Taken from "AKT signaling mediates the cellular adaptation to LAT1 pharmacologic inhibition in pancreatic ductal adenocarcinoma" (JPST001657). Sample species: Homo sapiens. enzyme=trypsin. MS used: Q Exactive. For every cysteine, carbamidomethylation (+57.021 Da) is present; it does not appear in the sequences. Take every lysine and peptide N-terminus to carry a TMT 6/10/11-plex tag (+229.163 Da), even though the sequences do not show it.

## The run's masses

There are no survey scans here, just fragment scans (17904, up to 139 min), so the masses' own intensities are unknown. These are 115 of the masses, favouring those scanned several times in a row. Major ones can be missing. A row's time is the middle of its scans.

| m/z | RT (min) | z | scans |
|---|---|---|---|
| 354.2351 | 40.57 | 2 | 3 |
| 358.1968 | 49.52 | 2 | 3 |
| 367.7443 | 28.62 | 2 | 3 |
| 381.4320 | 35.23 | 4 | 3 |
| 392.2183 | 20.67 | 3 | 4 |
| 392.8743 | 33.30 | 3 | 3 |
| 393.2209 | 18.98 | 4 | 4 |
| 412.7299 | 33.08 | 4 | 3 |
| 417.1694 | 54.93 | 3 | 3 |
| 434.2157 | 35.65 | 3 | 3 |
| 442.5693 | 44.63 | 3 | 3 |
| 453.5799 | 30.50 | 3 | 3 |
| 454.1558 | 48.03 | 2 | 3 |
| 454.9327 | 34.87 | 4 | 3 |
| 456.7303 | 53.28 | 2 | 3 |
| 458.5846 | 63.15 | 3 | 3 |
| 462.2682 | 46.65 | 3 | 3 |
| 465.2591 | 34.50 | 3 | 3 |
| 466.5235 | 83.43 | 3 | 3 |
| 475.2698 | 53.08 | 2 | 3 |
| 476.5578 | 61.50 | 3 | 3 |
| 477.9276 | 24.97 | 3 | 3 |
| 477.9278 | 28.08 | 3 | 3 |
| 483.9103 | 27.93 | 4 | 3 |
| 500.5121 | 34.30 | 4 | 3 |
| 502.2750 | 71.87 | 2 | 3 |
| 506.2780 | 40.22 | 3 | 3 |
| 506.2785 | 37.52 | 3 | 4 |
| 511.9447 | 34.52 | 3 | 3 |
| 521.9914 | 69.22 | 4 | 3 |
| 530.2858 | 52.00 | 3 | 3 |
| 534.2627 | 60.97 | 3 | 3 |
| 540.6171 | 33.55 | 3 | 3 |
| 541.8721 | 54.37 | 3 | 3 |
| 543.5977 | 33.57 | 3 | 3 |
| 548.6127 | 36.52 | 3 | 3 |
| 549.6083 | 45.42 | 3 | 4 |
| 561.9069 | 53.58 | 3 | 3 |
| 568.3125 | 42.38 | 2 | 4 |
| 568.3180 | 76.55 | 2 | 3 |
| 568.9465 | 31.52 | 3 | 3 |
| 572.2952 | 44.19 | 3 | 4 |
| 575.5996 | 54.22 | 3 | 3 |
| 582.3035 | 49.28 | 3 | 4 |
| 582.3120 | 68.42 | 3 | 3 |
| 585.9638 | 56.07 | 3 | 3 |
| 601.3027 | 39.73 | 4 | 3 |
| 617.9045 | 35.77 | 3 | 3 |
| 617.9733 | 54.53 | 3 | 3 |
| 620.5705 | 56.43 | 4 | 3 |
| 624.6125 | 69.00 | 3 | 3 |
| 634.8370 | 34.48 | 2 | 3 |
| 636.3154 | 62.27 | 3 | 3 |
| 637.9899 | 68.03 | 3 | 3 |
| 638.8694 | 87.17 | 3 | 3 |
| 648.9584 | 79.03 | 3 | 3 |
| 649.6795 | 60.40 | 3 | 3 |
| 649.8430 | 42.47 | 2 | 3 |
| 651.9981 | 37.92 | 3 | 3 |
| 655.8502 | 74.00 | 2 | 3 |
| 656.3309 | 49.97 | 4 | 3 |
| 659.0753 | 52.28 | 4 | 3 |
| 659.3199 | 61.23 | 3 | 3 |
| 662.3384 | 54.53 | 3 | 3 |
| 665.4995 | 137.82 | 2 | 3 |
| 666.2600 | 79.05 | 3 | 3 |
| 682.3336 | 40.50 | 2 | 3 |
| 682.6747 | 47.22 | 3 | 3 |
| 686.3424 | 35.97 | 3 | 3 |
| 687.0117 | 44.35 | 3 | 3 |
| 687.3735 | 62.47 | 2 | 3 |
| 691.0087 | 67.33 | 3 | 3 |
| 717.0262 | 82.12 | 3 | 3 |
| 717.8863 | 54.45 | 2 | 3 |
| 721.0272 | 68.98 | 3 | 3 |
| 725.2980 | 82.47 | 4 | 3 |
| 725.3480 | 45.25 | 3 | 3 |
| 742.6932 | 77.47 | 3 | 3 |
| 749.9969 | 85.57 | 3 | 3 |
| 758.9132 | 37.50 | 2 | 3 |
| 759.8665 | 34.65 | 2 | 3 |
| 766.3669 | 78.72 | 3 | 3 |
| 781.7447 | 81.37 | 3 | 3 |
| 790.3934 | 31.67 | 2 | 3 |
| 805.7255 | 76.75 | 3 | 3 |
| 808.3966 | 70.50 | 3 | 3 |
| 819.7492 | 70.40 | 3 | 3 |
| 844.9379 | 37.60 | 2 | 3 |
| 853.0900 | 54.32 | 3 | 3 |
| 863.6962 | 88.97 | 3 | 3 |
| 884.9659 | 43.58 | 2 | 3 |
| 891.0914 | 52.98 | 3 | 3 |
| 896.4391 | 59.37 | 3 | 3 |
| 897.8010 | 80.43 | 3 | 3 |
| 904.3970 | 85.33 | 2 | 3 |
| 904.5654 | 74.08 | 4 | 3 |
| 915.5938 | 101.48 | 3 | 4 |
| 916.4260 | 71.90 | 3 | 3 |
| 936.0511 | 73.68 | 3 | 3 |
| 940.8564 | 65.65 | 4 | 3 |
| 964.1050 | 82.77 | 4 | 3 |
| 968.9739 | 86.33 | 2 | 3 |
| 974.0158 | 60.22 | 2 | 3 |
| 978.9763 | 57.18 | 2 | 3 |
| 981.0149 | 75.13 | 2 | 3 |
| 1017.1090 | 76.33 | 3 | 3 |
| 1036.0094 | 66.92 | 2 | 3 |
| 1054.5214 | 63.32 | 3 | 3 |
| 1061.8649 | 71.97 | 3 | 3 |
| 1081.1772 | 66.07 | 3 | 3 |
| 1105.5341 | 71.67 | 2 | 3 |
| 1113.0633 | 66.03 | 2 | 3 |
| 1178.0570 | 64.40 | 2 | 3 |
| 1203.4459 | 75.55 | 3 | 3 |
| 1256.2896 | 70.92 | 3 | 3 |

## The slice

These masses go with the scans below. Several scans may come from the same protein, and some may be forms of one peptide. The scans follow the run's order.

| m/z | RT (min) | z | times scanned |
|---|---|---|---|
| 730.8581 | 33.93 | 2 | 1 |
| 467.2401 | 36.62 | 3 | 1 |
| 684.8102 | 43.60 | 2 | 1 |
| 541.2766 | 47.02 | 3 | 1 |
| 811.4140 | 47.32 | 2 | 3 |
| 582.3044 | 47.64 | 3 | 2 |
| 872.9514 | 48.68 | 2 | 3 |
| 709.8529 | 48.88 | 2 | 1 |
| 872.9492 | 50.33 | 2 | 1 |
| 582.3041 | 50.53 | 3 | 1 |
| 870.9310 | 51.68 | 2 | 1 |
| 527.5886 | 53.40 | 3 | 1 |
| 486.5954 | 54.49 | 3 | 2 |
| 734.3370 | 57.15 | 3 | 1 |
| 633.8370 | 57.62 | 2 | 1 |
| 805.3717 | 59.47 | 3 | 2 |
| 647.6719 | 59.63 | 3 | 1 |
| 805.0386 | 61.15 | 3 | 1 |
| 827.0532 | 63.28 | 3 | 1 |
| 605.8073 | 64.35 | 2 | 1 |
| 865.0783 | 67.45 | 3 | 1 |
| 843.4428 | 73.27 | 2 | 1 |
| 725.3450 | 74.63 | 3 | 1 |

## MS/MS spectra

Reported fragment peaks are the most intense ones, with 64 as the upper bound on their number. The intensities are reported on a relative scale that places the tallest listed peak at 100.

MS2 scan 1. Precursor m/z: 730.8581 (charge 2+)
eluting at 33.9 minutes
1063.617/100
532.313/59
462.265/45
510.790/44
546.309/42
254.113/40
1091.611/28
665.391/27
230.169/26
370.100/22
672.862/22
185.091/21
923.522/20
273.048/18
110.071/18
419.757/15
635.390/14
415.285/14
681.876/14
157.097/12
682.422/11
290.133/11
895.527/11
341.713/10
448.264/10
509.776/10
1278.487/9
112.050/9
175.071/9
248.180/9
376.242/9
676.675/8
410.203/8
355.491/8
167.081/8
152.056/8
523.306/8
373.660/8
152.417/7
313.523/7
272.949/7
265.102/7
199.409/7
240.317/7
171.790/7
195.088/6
ID: ARPQPSGPAPS[Phospho]S (prob. 85%)
Explained peaks:
1063.62,a9
462.27,b7²⁺
510.79,b8²⁺
546.31,b9²⁺
1091.61,b9
665.39,b4-NH3
230.17,tag ion
370.10,y3
923.52,b7
273.05,y2
682.42,b4
895.53,a7
175.07,y2-H3PO4
410.20,int(PQPS)

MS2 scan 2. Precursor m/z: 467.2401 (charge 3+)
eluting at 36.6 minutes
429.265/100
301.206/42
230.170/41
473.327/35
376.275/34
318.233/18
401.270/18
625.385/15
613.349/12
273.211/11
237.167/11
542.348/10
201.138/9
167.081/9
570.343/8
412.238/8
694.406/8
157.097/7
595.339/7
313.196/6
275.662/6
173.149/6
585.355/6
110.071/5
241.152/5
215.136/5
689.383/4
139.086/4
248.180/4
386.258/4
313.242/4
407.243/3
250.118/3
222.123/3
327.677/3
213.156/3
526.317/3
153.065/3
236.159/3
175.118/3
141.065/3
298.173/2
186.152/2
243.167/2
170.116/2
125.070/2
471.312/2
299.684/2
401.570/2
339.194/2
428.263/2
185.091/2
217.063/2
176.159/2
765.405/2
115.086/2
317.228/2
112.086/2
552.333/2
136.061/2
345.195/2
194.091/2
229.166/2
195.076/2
ID: AQPSM[Oxidation]S[Phospho]PK (prob. 99%)
Explained peaks:
429.27,b2
301.21,b1
230.17,tag ion
473.33,y2
376.28,y1
401.27,a2
613.35,b4
273.21,a1
237.17,y2²⁺
542.35,y3-H3PO4
167.08,int(PS-H2O)
412.24,b2-NH3
157.10,int(PS-CO)
595.34,b4-H2O
585.36,a4
689.38,y4-H3PO4
526.32,b3
185.09,int(PS)
345.20,y4-H3PO4²⁺

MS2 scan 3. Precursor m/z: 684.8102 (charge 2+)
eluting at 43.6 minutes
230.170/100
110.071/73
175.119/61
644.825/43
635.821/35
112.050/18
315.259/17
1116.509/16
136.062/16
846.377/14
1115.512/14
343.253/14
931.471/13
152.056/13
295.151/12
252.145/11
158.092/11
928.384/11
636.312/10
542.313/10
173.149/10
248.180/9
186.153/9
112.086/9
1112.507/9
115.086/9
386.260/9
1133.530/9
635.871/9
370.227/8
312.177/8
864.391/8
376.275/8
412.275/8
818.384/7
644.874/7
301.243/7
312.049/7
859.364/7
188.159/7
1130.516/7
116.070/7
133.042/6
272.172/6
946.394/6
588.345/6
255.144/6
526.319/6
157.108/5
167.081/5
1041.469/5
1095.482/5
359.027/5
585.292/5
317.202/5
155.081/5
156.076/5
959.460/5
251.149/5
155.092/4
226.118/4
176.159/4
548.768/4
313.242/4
ID: IS[Phospho]NCCIHR (prob. 99%)
Explained peaks:
230.17,tag ion
110.07,imm(H)
175.12,y1
635.82,p-H3PO4²⁺
315.26,a1
846.38,b5-H3PO4
343.25,b1
295.15,y2-NH3
158.09,y1-NH3
928.38,y7-H3PO4
112.09,imm(R-NH3)
312.18,y2
412.28,b2-H3PO4
859.36,y6
133.04,imm(C(cam))
526.32,b3-H3PO4
157.11,y1-H2O
585.29,y4
959.46,b6-H3PO4
548.77,b7-H3PO4²⁺

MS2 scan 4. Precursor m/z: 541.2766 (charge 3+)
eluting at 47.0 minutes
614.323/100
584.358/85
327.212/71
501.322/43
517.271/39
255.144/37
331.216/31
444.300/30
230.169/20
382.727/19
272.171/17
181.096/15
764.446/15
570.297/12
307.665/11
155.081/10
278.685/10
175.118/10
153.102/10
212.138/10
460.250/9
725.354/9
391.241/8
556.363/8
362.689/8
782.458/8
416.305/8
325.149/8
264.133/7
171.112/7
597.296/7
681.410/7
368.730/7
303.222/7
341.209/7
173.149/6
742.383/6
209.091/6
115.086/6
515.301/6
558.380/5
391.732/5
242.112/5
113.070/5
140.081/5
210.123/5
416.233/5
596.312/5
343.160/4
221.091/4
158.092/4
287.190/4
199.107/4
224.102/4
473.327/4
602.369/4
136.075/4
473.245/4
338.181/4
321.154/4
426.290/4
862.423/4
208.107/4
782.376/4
ID: TLGT[Phospho]PTQPGSTPR (prob. 85%) or TLGTPT[Phospho]QPGSTPR (prob. 15%)
Too few site-determining ions to place the modification firmly.
Explained peaks under the best match:
614.32,y6
584.36,b4-H3PO4
501.32,b3
517.27,y5
255.14,y2-NH3
331.22,b1
444.30,b2
230.17,tag ion
272.17,y2
181.10,int(PT-H2O)
307.67,y6²⁺
155.08,int(PG)
175.12,y1
460.25,y4
725.35,y7-NH3
362.69,y7-H2O²⁺
782.46,b6-H3PO4
416.31,a2
171.11,int(LG)
597.30,y6-NH3
681.41,b5-H3PO4
303.22,a1
742.38,y7
242.11,int(PGS)
596.31,y6-H2O
343.16,int(PGST)
158.09,y1-NH3
199.11,int(PT)
224.10,int(PGS-H2O)
473.33,a3
426.29,b2-H2O
862.42,b6-H2O

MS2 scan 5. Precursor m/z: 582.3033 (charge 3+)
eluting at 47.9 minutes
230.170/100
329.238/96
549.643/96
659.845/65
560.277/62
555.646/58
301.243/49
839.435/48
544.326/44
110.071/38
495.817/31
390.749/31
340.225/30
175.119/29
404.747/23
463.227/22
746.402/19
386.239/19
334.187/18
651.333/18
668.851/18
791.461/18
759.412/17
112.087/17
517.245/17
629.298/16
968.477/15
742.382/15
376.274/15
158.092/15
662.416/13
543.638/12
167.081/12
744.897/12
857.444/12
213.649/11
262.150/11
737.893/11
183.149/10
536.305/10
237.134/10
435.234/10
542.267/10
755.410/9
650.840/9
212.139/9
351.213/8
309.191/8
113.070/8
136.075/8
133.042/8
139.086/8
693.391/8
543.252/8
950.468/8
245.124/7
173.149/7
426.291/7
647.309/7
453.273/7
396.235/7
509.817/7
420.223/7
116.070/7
ID: VPPREPLS[Phospho]PSNSR (prob. 99%)
Explained peaks:
230.17,tag ion
329.24,b1
549.64,p-H3PO4³⁺
659.85,y12-H3PO4²⁺
560.28,y5
301.24,a1
839.44,y8-H3PO4
544.33,b8-H3PO4²⁺
340.23,b4²⁺
175.12,y1
404.75,b5²⁺
463.23,y4
791.46,b5-NH3
112.09,imm(R-NH3)
629.30,y6-H3PO4
968.48,y9-H3PO4
742.38,b11²⁺
158.09,y1-NH3
662.42,b4-NH3
262.15,y2
542.27,y5-H2O
351.21,int(PPR)
693.39,b11-H3PO4²⁺
543.25,y5-NH3
245.12,y2-NH3
426.29,b2
453.27,b6²⁺
396.24,b5-NH3²⁺
509.82,b7²⁺
420.22,y8-H3PO4²⁺

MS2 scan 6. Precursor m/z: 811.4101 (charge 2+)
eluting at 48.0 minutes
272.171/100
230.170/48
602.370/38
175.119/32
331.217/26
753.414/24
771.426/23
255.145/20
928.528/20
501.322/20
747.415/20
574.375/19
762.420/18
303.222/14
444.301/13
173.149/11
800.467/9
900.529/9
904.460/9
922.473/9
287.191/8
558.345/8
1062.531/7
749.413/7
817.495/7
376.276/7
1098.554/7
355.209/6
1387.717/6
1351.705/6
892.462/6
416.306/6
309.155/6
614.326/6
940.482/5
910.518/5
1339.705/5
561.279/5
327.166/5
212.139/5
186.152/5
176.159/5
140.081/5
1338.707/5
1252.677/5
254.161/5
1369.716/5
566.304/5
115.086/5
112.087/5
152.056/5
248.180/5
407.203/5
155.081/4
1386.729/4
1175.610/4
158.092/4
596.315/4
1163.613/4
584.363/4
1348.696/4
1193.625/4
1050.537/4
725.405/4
The same neutral mass as scan 4, in a different charge state. A modification may sit on another residue here, which would move the fragments between the two sites. Recurring here: that scan's b1, b2, b3, y1 and y2.
ID: TLGTPTQPGST[Phospho]PR (prob. 98%)
Explained peaks:
272.17,y2
230.17,tag ion
602.37,b4
175.12,y1
331.22,b1
255.15,y2-NH3
928.53,b7
501.32,b3
574.38,a4
762.42,p-H3PO4²⁺
303.22,a1
444.30,b2
800.47,b6
900.53,a7
922.47,y9-H3PO4
355.21,y3-H3PO4
416.31,a2
309.16,int(PTQ-H2O)
910.52,b7-H2O
327.17,int(PTQ)
1252.68,b11-H3PO4
254.16,y2-H2O
112.09,imm(R-NH3)
155.08,int(PG)
158.09,y1-NH3
596.32,y6-H3PO4
584.36,b4-H2O
1193.63,y12-H3PO4

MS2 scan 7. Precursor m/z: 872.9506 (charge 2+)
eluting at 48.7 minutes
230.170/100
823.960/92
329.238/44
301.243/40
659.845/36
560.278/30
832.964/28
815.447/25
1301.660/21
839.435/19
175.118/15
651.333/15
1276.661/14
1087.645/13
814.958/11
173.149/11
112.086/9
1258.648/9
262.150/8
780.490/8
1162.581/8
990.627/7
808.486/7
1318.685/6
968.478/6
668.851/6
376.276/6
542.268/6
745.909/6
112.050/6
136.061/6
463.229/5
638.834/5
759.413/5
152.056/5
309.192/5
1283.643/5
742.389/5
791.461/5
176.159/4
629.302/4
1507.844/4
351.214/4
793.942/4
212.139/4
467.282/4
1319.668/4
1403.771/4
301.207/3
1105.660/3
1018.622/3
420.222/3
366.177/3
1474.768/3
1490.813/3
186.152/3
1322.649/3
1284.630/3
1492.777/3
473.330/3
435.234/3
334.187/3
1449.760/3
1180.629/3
The same neutral mass as scan 5, at another charge. Recurring here: that scan's b1, y1, y2, y4 and y5.
ID: VPPREPLS[Phospho]PSNSR (prob. 95%)
Explained peaks:
230.17,tag ion
823.96,p-H3PO4²⁺
329.24,b1
301.24,a1
659.85,y12-H3PO4²⁺
560.28,y5
839.44,y8-H3PO4
175.12,y1
1087.65,b8-H3PO4
112.09,imm(R-NH3)
262.15,y2
780.49,a5
990.63,a7
808.49,b5
1318.69,y12-H3PO4
968.48,y9-H3PO4
542.27,y5-H2O
463.23,y4
791.46,b5-NH3
629.30,y6-H3PO4
351.21,int(PPR)
1018.62,b7
420.22,y8-H3PO4²⁺

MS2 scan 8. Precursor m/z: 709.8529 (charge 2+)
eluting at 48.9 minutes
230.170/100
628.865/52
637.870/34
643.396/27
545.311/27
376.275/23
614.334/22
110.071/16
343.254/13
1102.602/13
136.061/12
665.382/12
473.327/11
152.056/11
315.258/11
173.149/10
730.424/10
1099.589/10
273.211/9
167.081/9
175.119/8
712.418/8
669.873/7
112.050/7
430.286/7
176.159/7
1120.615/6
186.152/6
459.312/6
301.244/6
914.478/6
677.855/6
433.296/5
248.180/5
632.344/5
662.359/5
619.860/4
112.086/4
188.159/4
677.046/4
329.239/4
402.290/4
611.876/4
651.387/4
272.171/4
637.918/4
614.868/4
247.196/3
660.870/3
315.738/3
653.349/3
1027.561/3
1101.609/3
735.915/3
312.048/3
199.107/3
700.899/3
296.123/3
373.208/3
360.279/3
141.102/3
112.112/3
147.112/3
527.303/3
ID: LSDSPS[Phospho]M[Oxidation]K (prob. 75%) or LSDS[Phospho]PSM[Oxidation]K (prob. 25%)
Too few site-determining ions to place the modification firmly.
Explained peaks under the best match:
230.17,tag ion
545.31,b3
376.28,y1
614.33,b4-H2O
343.25,b1
315.26,a1
430.29,b2
459.31,y2-CH4SO
677.86,p-CH4SO²⁺
632.34,b4
402.29,a2
660.87,p-H3PO4²⁺
527.30,b3-H2O

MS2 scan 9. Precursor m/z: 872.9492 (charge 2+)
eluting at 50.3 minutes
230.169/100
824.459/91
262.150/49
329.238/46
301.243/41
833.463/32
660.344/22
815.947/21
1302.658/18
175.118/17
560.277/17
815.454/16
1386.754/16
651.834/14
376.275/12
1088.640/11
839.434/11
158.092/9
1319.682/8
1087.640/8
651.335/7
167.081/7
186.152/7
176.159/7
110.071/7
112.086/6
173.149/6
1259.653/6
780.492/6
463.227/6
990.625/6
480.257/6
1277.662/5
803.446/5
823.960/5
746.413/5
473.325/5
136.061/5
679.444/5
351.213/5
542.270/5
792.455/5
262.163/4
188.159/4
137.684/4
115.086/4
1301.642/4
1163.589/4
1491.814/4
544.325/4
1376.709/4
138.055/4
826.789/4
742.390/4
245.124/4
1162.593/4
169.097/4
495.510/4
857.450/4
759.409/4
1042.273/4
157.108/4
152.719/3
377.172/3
The same precursor as scan 7, but 2 min later. The peaks in common include scan 7's b1, y1, y2, y4 and y5.
ID: VPPREPLS[Phospho]PSNSR (prob. 99%)
Explained peaks:
230.17,tag ion
262.15,y2
329.24,b1
301.24,a1
175.12,y1
560.28,y5
839.43,y8-H3PO4
158.09,y1-NH3
1087.64,b8-H3PO4
112.09,imm(R-NH3)
463.23,y4
480.26,int(PPRE)
823.96,p-H3PO4²⁺
679.44,b4
351.21,int(PPR)
542.27,y5-H2O
544.33,b8-H3PO4²⁺
245.12,y2-NH3
157.11,y1-H2O

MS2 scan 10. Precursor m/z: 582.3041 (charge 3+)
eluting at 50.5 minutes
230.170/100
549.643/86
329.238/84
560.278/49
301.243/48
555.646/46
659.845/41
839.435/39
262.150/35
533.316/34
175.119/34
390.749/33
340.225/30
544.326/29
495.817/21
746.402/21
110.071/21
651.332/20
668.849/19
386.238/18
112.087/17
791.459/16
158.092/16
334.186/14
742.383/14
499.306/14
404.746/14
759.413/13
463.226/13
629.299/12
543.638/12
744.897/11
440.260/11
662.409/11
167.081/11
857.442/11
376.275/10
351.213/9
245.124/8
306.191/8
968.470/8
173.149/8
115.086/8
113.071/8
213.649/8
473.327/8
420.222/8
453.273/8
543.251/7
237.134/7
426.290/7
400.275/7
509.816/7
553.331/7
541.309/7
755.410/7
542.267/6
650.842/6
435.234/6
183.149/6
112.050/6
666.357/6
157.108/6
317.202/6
The same precursor as scan 5, but 3 min later. Recurring here: scan 5's b5²⁺, b6²⁺, b7²⁺, b11²⁺, y1, y2, y4 and y5.
ID: VPPREPLS[Phospho]PSNSR (prob. 99%)
Explained peaks:
230.17,tag ion
549.64,p-H3PO4³⁺
329.24,b1
560.28,y5
301.24,a1
659.85,y12-H3PO4²⁺
839.44,y8-H3PO4
262.15,y2
175.12,y1
340.23,b4²⁺
544.33,b8-H3PO4²⁺
112.09,imm(R-NH3)
791.46,b5-NH3
158.09,y1-NH3
742.38,b11²⁺
404.75,b5²⁺
463.23,y4
629.30,y6-H3PO4
351.21,int(PPR)
245.12,y2-NH3
968.47,y9-H3PO4
420.22,y8-H3PO4²⁺
453.27,b6²⁺
543.25,y5-NH3
426.29,b2
509.82,b7²⁺
542.27,y5-H2O
157.11,y1-H2O

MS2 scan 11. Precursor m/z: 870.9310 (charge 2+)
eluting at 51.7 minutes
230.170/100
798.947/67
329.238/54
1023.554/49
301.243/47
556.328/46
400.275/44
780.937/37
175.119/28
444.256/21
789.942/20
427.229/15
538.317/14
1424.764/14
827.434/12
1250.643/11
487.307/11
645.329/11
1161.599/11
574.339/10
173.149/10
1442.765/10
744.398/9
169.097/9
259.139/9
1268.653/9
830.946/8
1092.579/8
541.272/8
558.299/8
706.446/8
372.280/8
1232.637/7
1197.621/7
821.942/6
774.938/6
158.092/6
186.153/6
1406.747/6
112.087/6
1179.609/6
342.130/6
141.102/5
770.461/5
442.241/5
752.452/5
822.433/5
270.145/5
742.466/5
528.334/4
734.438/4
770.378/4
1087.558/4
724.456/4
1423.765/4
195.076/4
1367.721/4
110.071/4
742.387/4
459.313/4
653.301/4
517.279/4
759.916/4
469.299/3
ID: VASS[Phospho]PVM[Oxidation]VSNPATR (prob. 98%)
Explained peaks:
230.17,tag ion
329.24,b1
1023.55,y10-CH4SO
301.24,a1
556.33,b4-H3PO4
400.28,b2
175.12,y1
444.26,y4
427.23,y4-NH3
827.43,y8-CH4SO
487.31,b3
645.33,y6
744.40,y7
259.14,y2-NH3
541.27,y5-NH3
558.30,y5
372.28,a2
821.94,p-H3PO4²⁺
158.09,y1-NH3
112.09,imm(R-NH3)
752.45,b6-H3PO4
270.15,int(PAT)
1087.56,y10
1367.72,b12-H3PO4
459.31,a3
469.30,b3-H2O

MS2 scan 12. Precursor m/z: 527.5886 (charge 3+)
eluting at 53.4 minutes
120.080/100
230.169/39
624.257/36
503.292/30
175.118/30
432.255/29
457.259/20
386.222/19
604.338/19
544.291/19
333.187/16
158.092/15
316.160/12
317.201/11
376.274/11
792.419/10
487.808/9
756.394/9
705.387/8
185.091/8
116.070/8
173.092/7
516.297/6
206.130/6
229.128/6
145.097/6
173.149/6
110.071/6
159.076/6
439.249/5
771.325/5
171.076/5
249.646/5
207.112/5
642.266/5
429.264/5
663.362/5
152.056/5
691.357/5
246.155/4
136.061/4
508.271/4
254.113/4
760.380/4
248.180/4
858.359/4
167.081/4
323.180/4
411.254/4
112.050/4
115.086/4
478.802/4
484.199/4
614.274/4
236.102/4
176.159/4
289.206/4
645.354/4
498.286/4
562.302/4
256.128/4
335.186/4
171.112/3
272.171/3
ID: SS[Phospho]ASFSTTAVSAR (prob. 95%)
Explained peaks:
120.08,imm(F)
230.17,tag ion
624.26,b4-H2O
503.29,y5
175.12,y1
432.26,y4
457.26,b3-H3PO4
386.22,b2-H3PO4
604.34,y6
544.29,b4-H3PO4
333.19,y3
158.09,y1-NH3
316.16,y3-NH3
317.20,b1
792.42,y8
705.39,y7
173.09,int(TA)
229.13,y2-NH3
145.10,int(TA-CO)
159.08,int(AS)
771.33,b5-H2O
642.27,b4
691.36,b5-H3PO4
246.16,y2
858.36,b6-H2O
484.20,b2
614.27,a4
289.21,a1
171.11,int(AV)

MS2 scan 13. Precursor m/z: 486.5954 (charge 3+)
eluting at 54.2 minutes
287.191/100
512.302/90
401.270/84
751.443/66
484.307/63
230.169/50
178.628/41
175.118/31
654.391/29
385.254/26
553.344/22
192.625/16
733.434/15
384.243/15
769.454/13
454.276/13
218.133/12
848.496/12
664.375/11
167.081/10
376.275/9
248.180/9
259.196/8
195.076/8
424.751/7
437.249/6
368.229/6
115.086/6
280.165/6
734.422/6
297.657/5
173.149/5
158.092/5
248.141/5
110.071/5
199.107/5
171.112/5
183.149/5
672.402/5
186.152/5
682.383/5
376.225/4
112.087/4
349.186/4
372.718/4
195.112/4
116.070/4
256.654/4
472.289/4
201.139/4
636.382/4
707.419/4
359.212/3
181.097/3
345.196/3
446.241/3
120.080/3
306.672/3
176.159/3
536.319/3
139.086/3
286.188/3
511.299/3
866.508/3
ID: GPQPPTVS[Phospho]PIR (prob. 98%)
Explained peaks:
287.19,b1
512.30,b3
751.44,y7-H3PO4
484.31,a3
230.17,tag ion
175.12,y1
654.39,y6-H3PO4
385.25,y3
553.34,y5-H3PO4
384.24,b2
454.28,y4-H3PO4
848.50,y8-H3PO4
259.20,a1
424.75,y8-H3PO4²⁺
368.23,y3-NH3
158.09,y1-NH3
199.11,int(PT)
171.11,int(PT-CO)
376.23,y7-H3PO4²⁺
112.09,imm(R-NH3)
195.11,int(PP)
181.10,int(PT-H2O)

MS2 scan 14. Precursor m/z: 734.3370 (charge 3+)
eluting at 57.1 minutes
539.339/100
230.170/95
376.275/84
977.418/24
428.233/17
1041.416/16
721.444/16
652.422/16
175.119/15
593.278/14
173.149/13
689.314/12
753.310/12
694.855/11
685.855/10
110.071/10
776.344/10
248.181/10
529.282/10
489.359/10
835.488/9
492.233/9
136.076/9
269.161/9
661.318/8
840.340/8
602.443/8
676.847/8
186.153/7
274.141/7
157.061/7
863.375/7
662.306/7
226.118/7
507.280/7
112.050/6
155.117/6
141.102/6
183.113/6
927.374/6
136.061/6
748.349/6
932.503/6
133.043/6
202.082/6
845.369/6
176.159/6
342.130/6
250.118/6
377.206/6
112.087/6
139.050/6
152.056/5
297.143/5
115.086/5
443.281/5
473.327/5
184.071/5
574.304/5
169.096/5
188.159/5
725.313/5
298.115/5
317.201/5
ID: M[Oxidation]DTCSSNLNNS[Phospho]IYK (prob. 99%)
Explained peaks:
539.34,y2
230.17,tag ion
376.28,y1
977.42,b7-CH4SO
428.23,b2-CH4SO
1041.42,b7
721.44,y4-H3PO4
652.42,y3
593.28,b3
689.31,b4-CH4SO
753.31,b4
776.34,b5-CH4SO
529.28,b3-CH4SO
835.49,y5-H3PO4
492.23,b2
136.08,imm(Y)
840.34,b5
863.38,b6-CH4SO
927.37,b6
133.04,imm(C(cam))
377.21,b1
725.31,a4

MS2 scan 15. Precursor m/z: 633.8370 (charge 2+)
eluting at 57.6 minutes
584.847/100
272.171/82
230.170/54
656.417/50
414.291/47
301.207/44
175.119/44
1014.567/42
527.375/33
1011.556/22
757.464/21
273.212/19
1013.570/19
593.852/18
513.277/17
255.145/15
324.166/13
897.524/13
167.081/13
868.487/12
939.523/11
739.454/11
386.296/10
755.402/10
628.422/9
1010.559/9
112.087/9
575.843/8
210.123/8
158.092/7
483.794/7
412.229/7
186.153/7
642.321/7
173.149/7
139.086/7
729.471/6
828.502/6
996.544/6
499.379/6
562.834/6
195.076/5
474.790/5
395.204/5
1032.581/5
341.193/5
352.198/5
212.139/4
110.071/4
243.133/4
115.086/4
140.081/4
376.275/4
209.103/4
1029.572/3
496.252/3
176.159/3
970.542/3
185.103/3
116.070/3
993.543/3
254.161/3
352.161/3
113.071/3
ID: ALLETAS[Phospho]PR (prob. 99%)
Explained peaks:
584.85,p-H3PO4²⁺
272.17,y2
230.17,tag ion
656.42,b4
414.29,b2
301.21,b1
175.12,y1
527.38,b3
757.46,b5
273.21,a1
513.28,y5-H3PO4
255.15,y2-NH3
897.52,b7-H3PO4
868.49,y8-H3PO4
739.45,b5-H2O
386.30,a2
755.40,y7-H3PO4
628.42,a4
112.09,imm(R-NH3)
158.09,y1-NH3
412.23,y4-H3PO4
642.32,y6-H3PO4
729.47,a5
828.50,b6
499.38,a3
341.19,y3-H3PO4
243.13,int(LE)
254.16,y2-H2O

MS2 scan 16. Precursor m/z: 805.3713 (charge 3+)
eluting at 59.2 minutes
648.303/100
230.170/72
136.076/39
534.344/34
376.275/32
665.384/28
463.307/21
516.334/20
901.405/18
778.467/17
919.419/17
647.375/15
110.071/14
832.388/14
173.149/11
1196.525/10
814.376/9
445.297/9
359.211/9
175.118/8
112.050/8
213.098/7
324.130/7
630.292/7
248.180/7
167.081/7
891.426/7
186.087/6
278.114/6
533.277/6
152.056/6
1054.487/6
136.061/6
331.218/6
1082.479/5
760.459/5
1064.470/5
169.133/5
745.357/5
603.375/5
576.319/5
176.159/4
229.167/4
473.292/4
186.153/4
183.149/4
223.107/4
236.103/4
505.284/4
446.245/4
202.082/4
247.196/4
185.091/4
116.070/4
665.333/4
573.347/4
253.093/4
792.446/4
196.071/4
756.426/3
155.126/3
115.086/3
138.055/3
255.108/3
ID: ESSDPSSYNSS[Phospho]GQLMASK picked at isotope +1 (prob. 55%) or ESSDPSSYNS[Phospho]SGQLMASK picked at isotope +1 (prob. 45%)
Too few site-determining ions to place the modification firmly.
Explained peaks under the best match:
648.30,b4
230.17,tag ion
136.08,imm(Y)
534.34,y3
376.28,y1
665.38,y4
463.31,y2
516.33,y3-H2O
901.41,b7-H2O
778.47,y5
919.42,b7
647.38,y4-H2O
832.39,b6
1196.53,b9
814.38,b6-H2O
445.30,y2-H2O
359.21,b1
630.29,b4-H2O
167.08,int(PS-H2O)
891.43,a7
186.09,int(GQ)
278.11,int(YN)
533.28,b3
1054.49,a8
331.22,a1
1082.48,b8
760.46,y5-H2O
1064.47,b8-H2O
745.36,b5
505.28,a3
446.25,b2
202.08,int(NS)
185.09,int(PS)

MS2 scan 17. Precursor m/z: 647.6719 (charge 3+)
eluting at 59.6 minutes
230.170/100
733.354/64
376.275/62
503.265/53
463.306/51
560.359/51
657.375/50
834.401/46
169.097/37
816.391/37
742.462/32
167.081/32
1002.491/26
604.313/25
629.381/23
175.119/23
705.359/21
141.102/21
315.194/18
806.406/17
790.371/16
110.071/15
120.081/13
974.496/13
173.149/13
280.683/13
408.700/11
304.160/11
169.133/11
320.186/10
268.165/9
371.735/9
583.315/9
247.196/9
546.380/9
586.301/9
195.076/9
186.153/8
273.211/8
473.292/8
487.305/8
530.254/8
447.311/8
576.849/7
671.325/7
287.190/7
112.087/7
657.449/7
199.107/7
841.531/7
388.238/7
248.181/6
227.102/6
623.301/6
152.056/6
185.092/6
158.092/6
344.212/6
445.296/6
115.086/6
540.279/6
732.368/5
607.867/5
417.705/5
ID: GTDTQTPAVLS[Phospho]PSK picked at isotope +1 (prob. 85%)
Explained peaks:
230.17,tag ion
376.28,y1
503.27,b3
463.31,y2
560.36,y3
816.39,b6-NH3
742.46,y5-H3PO4
604.31,b4
629.38,y4-H3PO4
315.19,y4-H3PO4²⁺
280.68,y3²⁺
268.17,int(PAV)
371.74,y5-H3PO4²⁺
586.30,b4-H2O
287.19,b1
841.53,y6-H3PO4
388.24,b2
445.30,y2-H2O
732.37,b5

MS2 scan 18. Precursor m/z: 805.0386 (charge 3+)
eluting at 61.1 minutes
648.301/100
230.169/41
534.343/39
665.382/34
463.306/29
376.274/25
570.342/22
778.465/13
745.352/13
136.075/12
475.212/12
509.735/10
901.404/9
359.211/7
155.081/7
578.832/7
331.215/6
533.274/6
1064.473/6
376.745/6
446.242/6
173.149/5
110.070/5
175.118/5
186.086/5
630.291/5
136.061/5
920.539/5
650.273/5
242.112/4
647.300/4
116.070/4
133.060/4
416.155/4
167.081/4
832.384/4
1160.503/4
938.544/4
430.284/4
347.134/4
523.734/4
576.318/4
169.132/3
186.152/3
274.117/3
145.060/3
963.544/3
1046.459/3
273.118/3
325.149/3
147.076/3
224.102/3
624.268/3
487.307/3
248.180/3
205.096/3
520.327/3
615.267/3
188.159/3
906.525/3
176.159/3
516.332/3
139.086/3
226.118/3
ID: ESSDPSS[Phospho]YNSSGQLMASK (prob. 55%) or ESSDPSSYNS[Phospho]SGQLMASK (prob. 25%) or ESSDPSSYNSS[Phospho]GQLMASK (prob. 15%)
Too few site-determining ions to place the modification firmly.
Explained peaks under the best match:
648.30,b4
230.17,tag ion
534.34,y3
665.38,y4
463.31,y2
376.27,y1
778.47,y5
745.35,b5
136.08,imm(Y)
901.40,b7-H3PO4
359.21,b1
331.22,a1
533.27,b3
1064.47,b8-H3PO4
446.24,b2
186.09,int(GQ)
630.29,b4-H2O
832.38,b6
145.06,int(SG)
963.54,y7
273.12,int(SGQ)
906.53,y6
516.33,y3-H2O

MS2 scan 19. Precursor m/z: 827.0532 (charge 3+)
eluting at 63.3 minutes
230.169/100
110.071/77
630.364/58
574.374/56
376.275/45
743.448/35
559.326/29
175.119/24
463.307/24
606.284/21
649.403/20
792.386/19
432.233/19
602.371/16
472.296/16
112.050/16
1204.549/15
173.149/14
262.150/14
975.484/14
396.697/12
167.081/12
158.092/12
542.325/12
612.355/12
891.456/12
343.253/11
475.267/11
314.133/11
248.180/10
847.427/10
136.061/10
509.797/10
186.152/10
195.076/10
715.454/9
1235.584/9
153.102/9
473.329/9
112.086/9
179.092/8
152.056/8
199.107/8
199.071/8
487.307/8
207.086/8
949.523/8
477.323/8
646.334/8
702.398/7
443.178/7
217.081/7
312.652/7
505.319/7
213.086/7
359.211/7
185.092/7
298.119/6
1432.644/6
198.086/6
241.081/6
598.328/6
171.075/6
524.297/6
ID: LESAIHS[Phospho]PMNDQQISQESR (prob. 99%)
Explained peaks:
230.17,tag ion
110.07,imm(H)
630.36,b4
743.45,b5
559.33,b3
175.12,y1
606.28,y5
602.37,a4
472.30,b2
1204.55,y10
262.15,y2
975.48,y8
158.09,y1-NH3
612.36,b4-H2O
343.25,b1
475.27,b7-H3PO4²⁺
847.43,y7
715.45,a5
112.09,imm(R-NH3)
949.52,b7-H3PO4
646.33,b10-H3PO4²⁺
1432.64,y12

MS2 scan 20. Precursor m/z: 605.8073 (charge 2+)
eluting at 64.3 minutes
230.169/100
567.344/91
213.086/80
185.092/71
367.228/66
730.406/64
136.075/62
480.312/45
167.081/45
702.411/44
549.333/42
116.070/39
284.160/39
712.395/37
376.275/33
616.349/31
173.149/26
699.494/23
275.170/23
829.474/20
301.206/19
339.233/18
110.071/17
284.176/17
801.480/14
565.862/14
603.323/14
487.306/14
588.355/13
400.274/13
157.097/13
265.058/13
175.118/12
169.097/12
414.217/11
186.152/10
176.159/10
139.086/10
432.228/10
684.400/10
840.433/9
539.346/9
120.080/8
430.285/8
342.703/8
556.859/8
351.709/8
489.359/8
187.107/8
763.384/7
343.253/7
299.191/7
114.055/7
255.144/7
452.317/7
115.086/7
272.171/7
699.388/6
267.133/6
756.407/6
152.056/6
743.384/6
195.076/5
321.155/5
ID: HLSYVVS[Phospho]P (prob. 99%)
Explained peaks:
230.17,tag ion
567.34,b3
185.09,y2-H3PO4
367.23,b1
730.41,b4
136.08,imm(Y)
480.31,b2
702.41,a4
549.33,b3-H2O
116.07,y1
284.16,y3-H3PO4
712.40,b4-H2O
829.47,b5
339.23,a1
110.07,imm(H)
801.48,a5
265.06,y2-H2O
539.35,a3
452.32,a2

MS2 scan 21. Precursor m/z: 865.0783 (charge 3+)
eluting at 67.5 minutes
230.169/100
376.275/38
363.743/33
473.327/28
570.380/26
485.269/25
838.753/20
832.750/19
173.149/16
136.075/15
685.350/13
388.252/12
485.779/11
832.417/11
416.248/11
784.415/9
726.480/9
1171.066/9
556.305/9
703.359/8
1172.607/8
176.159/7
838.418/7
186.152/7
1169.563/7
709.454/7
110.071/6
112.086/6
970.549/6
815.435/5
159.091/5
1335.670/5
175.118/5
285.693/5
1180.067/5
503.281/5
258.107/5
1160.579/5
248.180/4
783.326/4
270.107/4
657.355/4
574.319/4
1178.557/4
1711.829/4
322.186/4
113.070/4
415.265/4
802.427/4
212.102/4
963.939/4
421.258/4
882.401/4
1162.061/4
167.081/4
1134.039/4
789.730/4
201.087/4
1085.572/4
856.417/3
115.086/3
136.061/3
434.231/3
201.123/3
ID: WS[Phospho]AEVTSSTYSDEDRPPK (prob. 90%)
Explained peaks:
230.17,tag ion
376.28,y1
363.74,y4²⁺
473.33,y2
570.38,y3
485.27,b2-H3PO4
832.75,p-H3PO4³⁺+i
136.08,imm(Y)
685.35,b4-H3PO4
388.25,a1
485.78,y6²⁺
832.42,p-H3PO4³⁺
416.25,b1
784.42,b5-H3PO4
726.48,y4
556.31,b3-H3PO4
1172.61,y8
709.45,y4-NH3
112.09,imm(R-NH3)
970.55,y6
159.09,imm(W)
1335.67,y9
285.69,y3²⁺
1160.58,b9-H3PO4
783.33,b4
1711.83,y13
421.26,y5²⁺
882.40,b5
201.09,int(AE)
1085.57,y7
856.42,y13²⁺
201.12,int(VT)

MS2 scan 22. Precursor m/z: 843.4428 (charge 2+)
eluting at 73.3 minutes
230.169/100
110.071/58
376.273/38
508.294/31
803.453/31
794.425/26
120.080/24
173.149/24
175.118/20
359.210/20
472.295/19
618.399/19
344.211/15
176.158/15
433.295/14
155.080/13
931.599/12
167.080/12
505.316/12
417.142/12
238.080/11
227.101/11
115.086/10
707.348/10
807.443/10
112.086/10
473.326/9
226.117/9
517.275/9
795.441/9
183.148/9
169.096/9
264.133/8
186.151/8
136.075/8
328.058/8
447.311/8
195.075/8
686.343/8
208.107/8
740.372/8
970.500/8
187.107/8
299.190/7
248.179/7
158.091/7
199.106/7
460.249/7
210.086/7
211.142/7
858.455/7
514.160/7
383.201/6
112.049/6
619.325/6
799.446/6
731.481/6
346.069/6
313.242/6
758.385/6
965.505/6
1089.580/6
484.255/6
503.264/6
ID: S[Phospho]NEDSLILEK (prob. 90%)
Explained peaks:
230.17,tag ion
376.27,y1
618.40,y3
931.60,y6
505.32,y2
970.50,b7-H3PO4
731.48,y4

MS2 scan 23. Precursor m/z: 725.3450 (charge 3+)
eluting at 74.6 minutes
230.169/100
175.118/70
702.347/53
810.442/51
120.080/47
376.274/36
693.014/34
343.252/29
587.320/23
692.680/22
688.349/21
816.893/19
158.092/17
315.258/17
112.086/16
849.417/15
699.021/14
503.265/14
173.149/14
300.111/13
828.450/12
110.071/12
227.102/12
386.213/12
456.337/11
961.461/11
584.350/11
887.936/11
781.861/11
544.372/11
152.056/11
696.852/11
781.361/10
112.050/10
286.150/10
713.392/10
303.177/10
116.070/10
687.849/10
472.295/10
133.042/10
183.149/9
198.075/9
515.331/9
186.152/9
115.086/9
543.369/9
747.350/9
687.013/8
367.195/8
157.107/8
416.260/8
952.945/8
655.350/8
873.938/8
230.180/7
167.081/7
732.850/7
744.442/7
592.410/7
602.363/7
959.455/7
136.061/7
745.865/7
ID: LEDDFTCRPES[Phospho]VLQR (prob. 70%) or LEDDFT[Phospho]CRPESVLQR (prob. 25%)
Too few site-determining ions to place the modification firmly.
Explained peaks under the best match:
230.17,tag ion
175.12,y1
702.35,b4
810.44,y7-H3PO4
120.08,imm(F)
693.01,p-H3PO4³⁺+i
343.25,b1
587.32,b3
692.68,p-H3PO4³⁺
158.09,y1-NH3
315.26,a1
112.09,imm(R-NH3)
849.42,b5
227.10,int(PE)
584.35,y5-H3PO4
781.86,b11-H3PO4²⁺+i
781.36,b11-H3PO4²⁺
286.15,y2-NH3
713.39,y6-H3PO4
303.18,y2
687.85,y11-H3PO4²⁺
472.30,b2
133.04,imm(C(cam))
515.33,y4
157.11,y1-H2O
416.26,y3

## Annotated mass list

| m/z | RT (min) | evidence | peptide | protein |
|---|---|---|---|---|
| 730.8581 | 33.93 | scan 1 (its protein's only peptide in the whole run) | ARPQPSGPAPS[Phospho]S | NSMCE3 (rests on one peptide) |
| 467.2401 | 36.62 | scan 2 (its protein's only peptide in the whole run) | AQPSM[Oxidation]S[Phospho]PK | ZNF622 (rests on one peptide) |
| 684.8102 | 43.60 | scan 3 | IS[Phospho]NCCIHR | ERRFI1 |
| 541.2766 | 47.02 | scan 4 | TLGT[Phospho]PTQPGSTPR (site uncertain) | NUP35 |
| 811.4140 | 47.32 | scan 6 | TLGTPTQPGST[Phospho]PR | NUP35 |
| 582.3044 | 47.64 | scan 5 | VPPREPLS[Phospho]PSNSR | ERRFI1 |
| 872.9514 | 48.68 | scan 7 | VPPREPLS[Phospho]PSNSR | ERRFI1 |
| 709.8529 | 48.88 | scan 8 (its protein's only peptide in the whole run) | LSDSPS[Phospho]M[Oxidation]K (site uncertain) | POLDIP3 (rests on one peptide) |
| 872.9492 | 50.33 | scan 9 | VPPREPLS[Phospho]PSNSR | ERRFI1 |
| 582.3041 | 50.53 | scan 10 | VPPREPLS[Phospho]PSNSR | ERRFI1 |
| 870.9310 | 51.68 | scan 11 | VASS[Phospho]PVM[Oxidation]VSNPATR | HCFC1 |
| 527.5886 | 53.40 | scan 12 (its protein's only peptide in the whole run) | SS[Phospho]ASFSTTAVSAR | STXBP1 (rests on one peptide) |
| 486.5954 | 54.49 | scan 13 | GPQPPTVS[Phospho]PIR | NOP2 |
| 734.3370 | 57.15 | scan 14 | M[Oxidation]DTCSSNLNNS[Phospho]IYK | F2R |
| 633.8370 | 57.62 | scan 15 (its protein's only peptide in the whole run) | ALLETAS[Phospho]PR | CENPT (rests on one peptide) |
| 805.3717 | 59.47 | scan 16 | ESSDPSSYNSS[Phospho]GQLMASK picked at isotope +1 (site uncertain) | F2R |
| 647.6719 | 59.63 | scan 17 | GTDTQTPAVLS[Phospho]PSK picked at isotope +1 | NOP2 |
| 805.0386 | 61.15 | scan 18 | ESSDPSS[Phospho]YNSSGQLMASK (site uncertain) | F2R |
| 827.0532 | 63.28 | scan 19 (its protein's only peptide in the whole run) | LESAIHS[Phospho]PMNDQQISQESR | RESF1 (rests on one peptide) |
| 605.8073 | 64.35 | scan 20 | HLSYVVS[Phospho]P | ERRFI1 |
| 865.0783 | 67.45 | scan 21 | WS[Phospho]AEVTSSTYSDEDRPPK | ERRFI1 |
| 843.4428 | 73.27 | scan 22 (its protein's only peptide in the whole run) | S[Phospho]NEDSLILEK | PHF14 (rests on one peptide) |
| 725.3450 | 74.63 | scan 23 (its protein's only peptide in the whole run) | LEDDFTCRPES[Phospho]VLQR (site uncertain) | ZNF202 (rests on one peptide) |

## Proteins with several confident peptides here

- Scans 3, 5, 7, 9, 10, 20 and 21: 4 peptides of ERBB receptor feedback inhibitor 1 (ERRFI1, Q9UJM3). These scans cover residues 264-271, 301-331 and 455-462 of its 462 residues.
- Scans 13 and 17: 2 peptides of 28S rRNA (cytosine(4447)-C(5))-methyltransferase (NOP2, P46087). These scans cover residues 722-735 and 779-789 of its 812 residues.
- Scans 14, 16 and 18: 2 peptides of Proteinase-activated receptor 1 (F2R, P25116). These scans cover residues 390-421 of its 425 residues.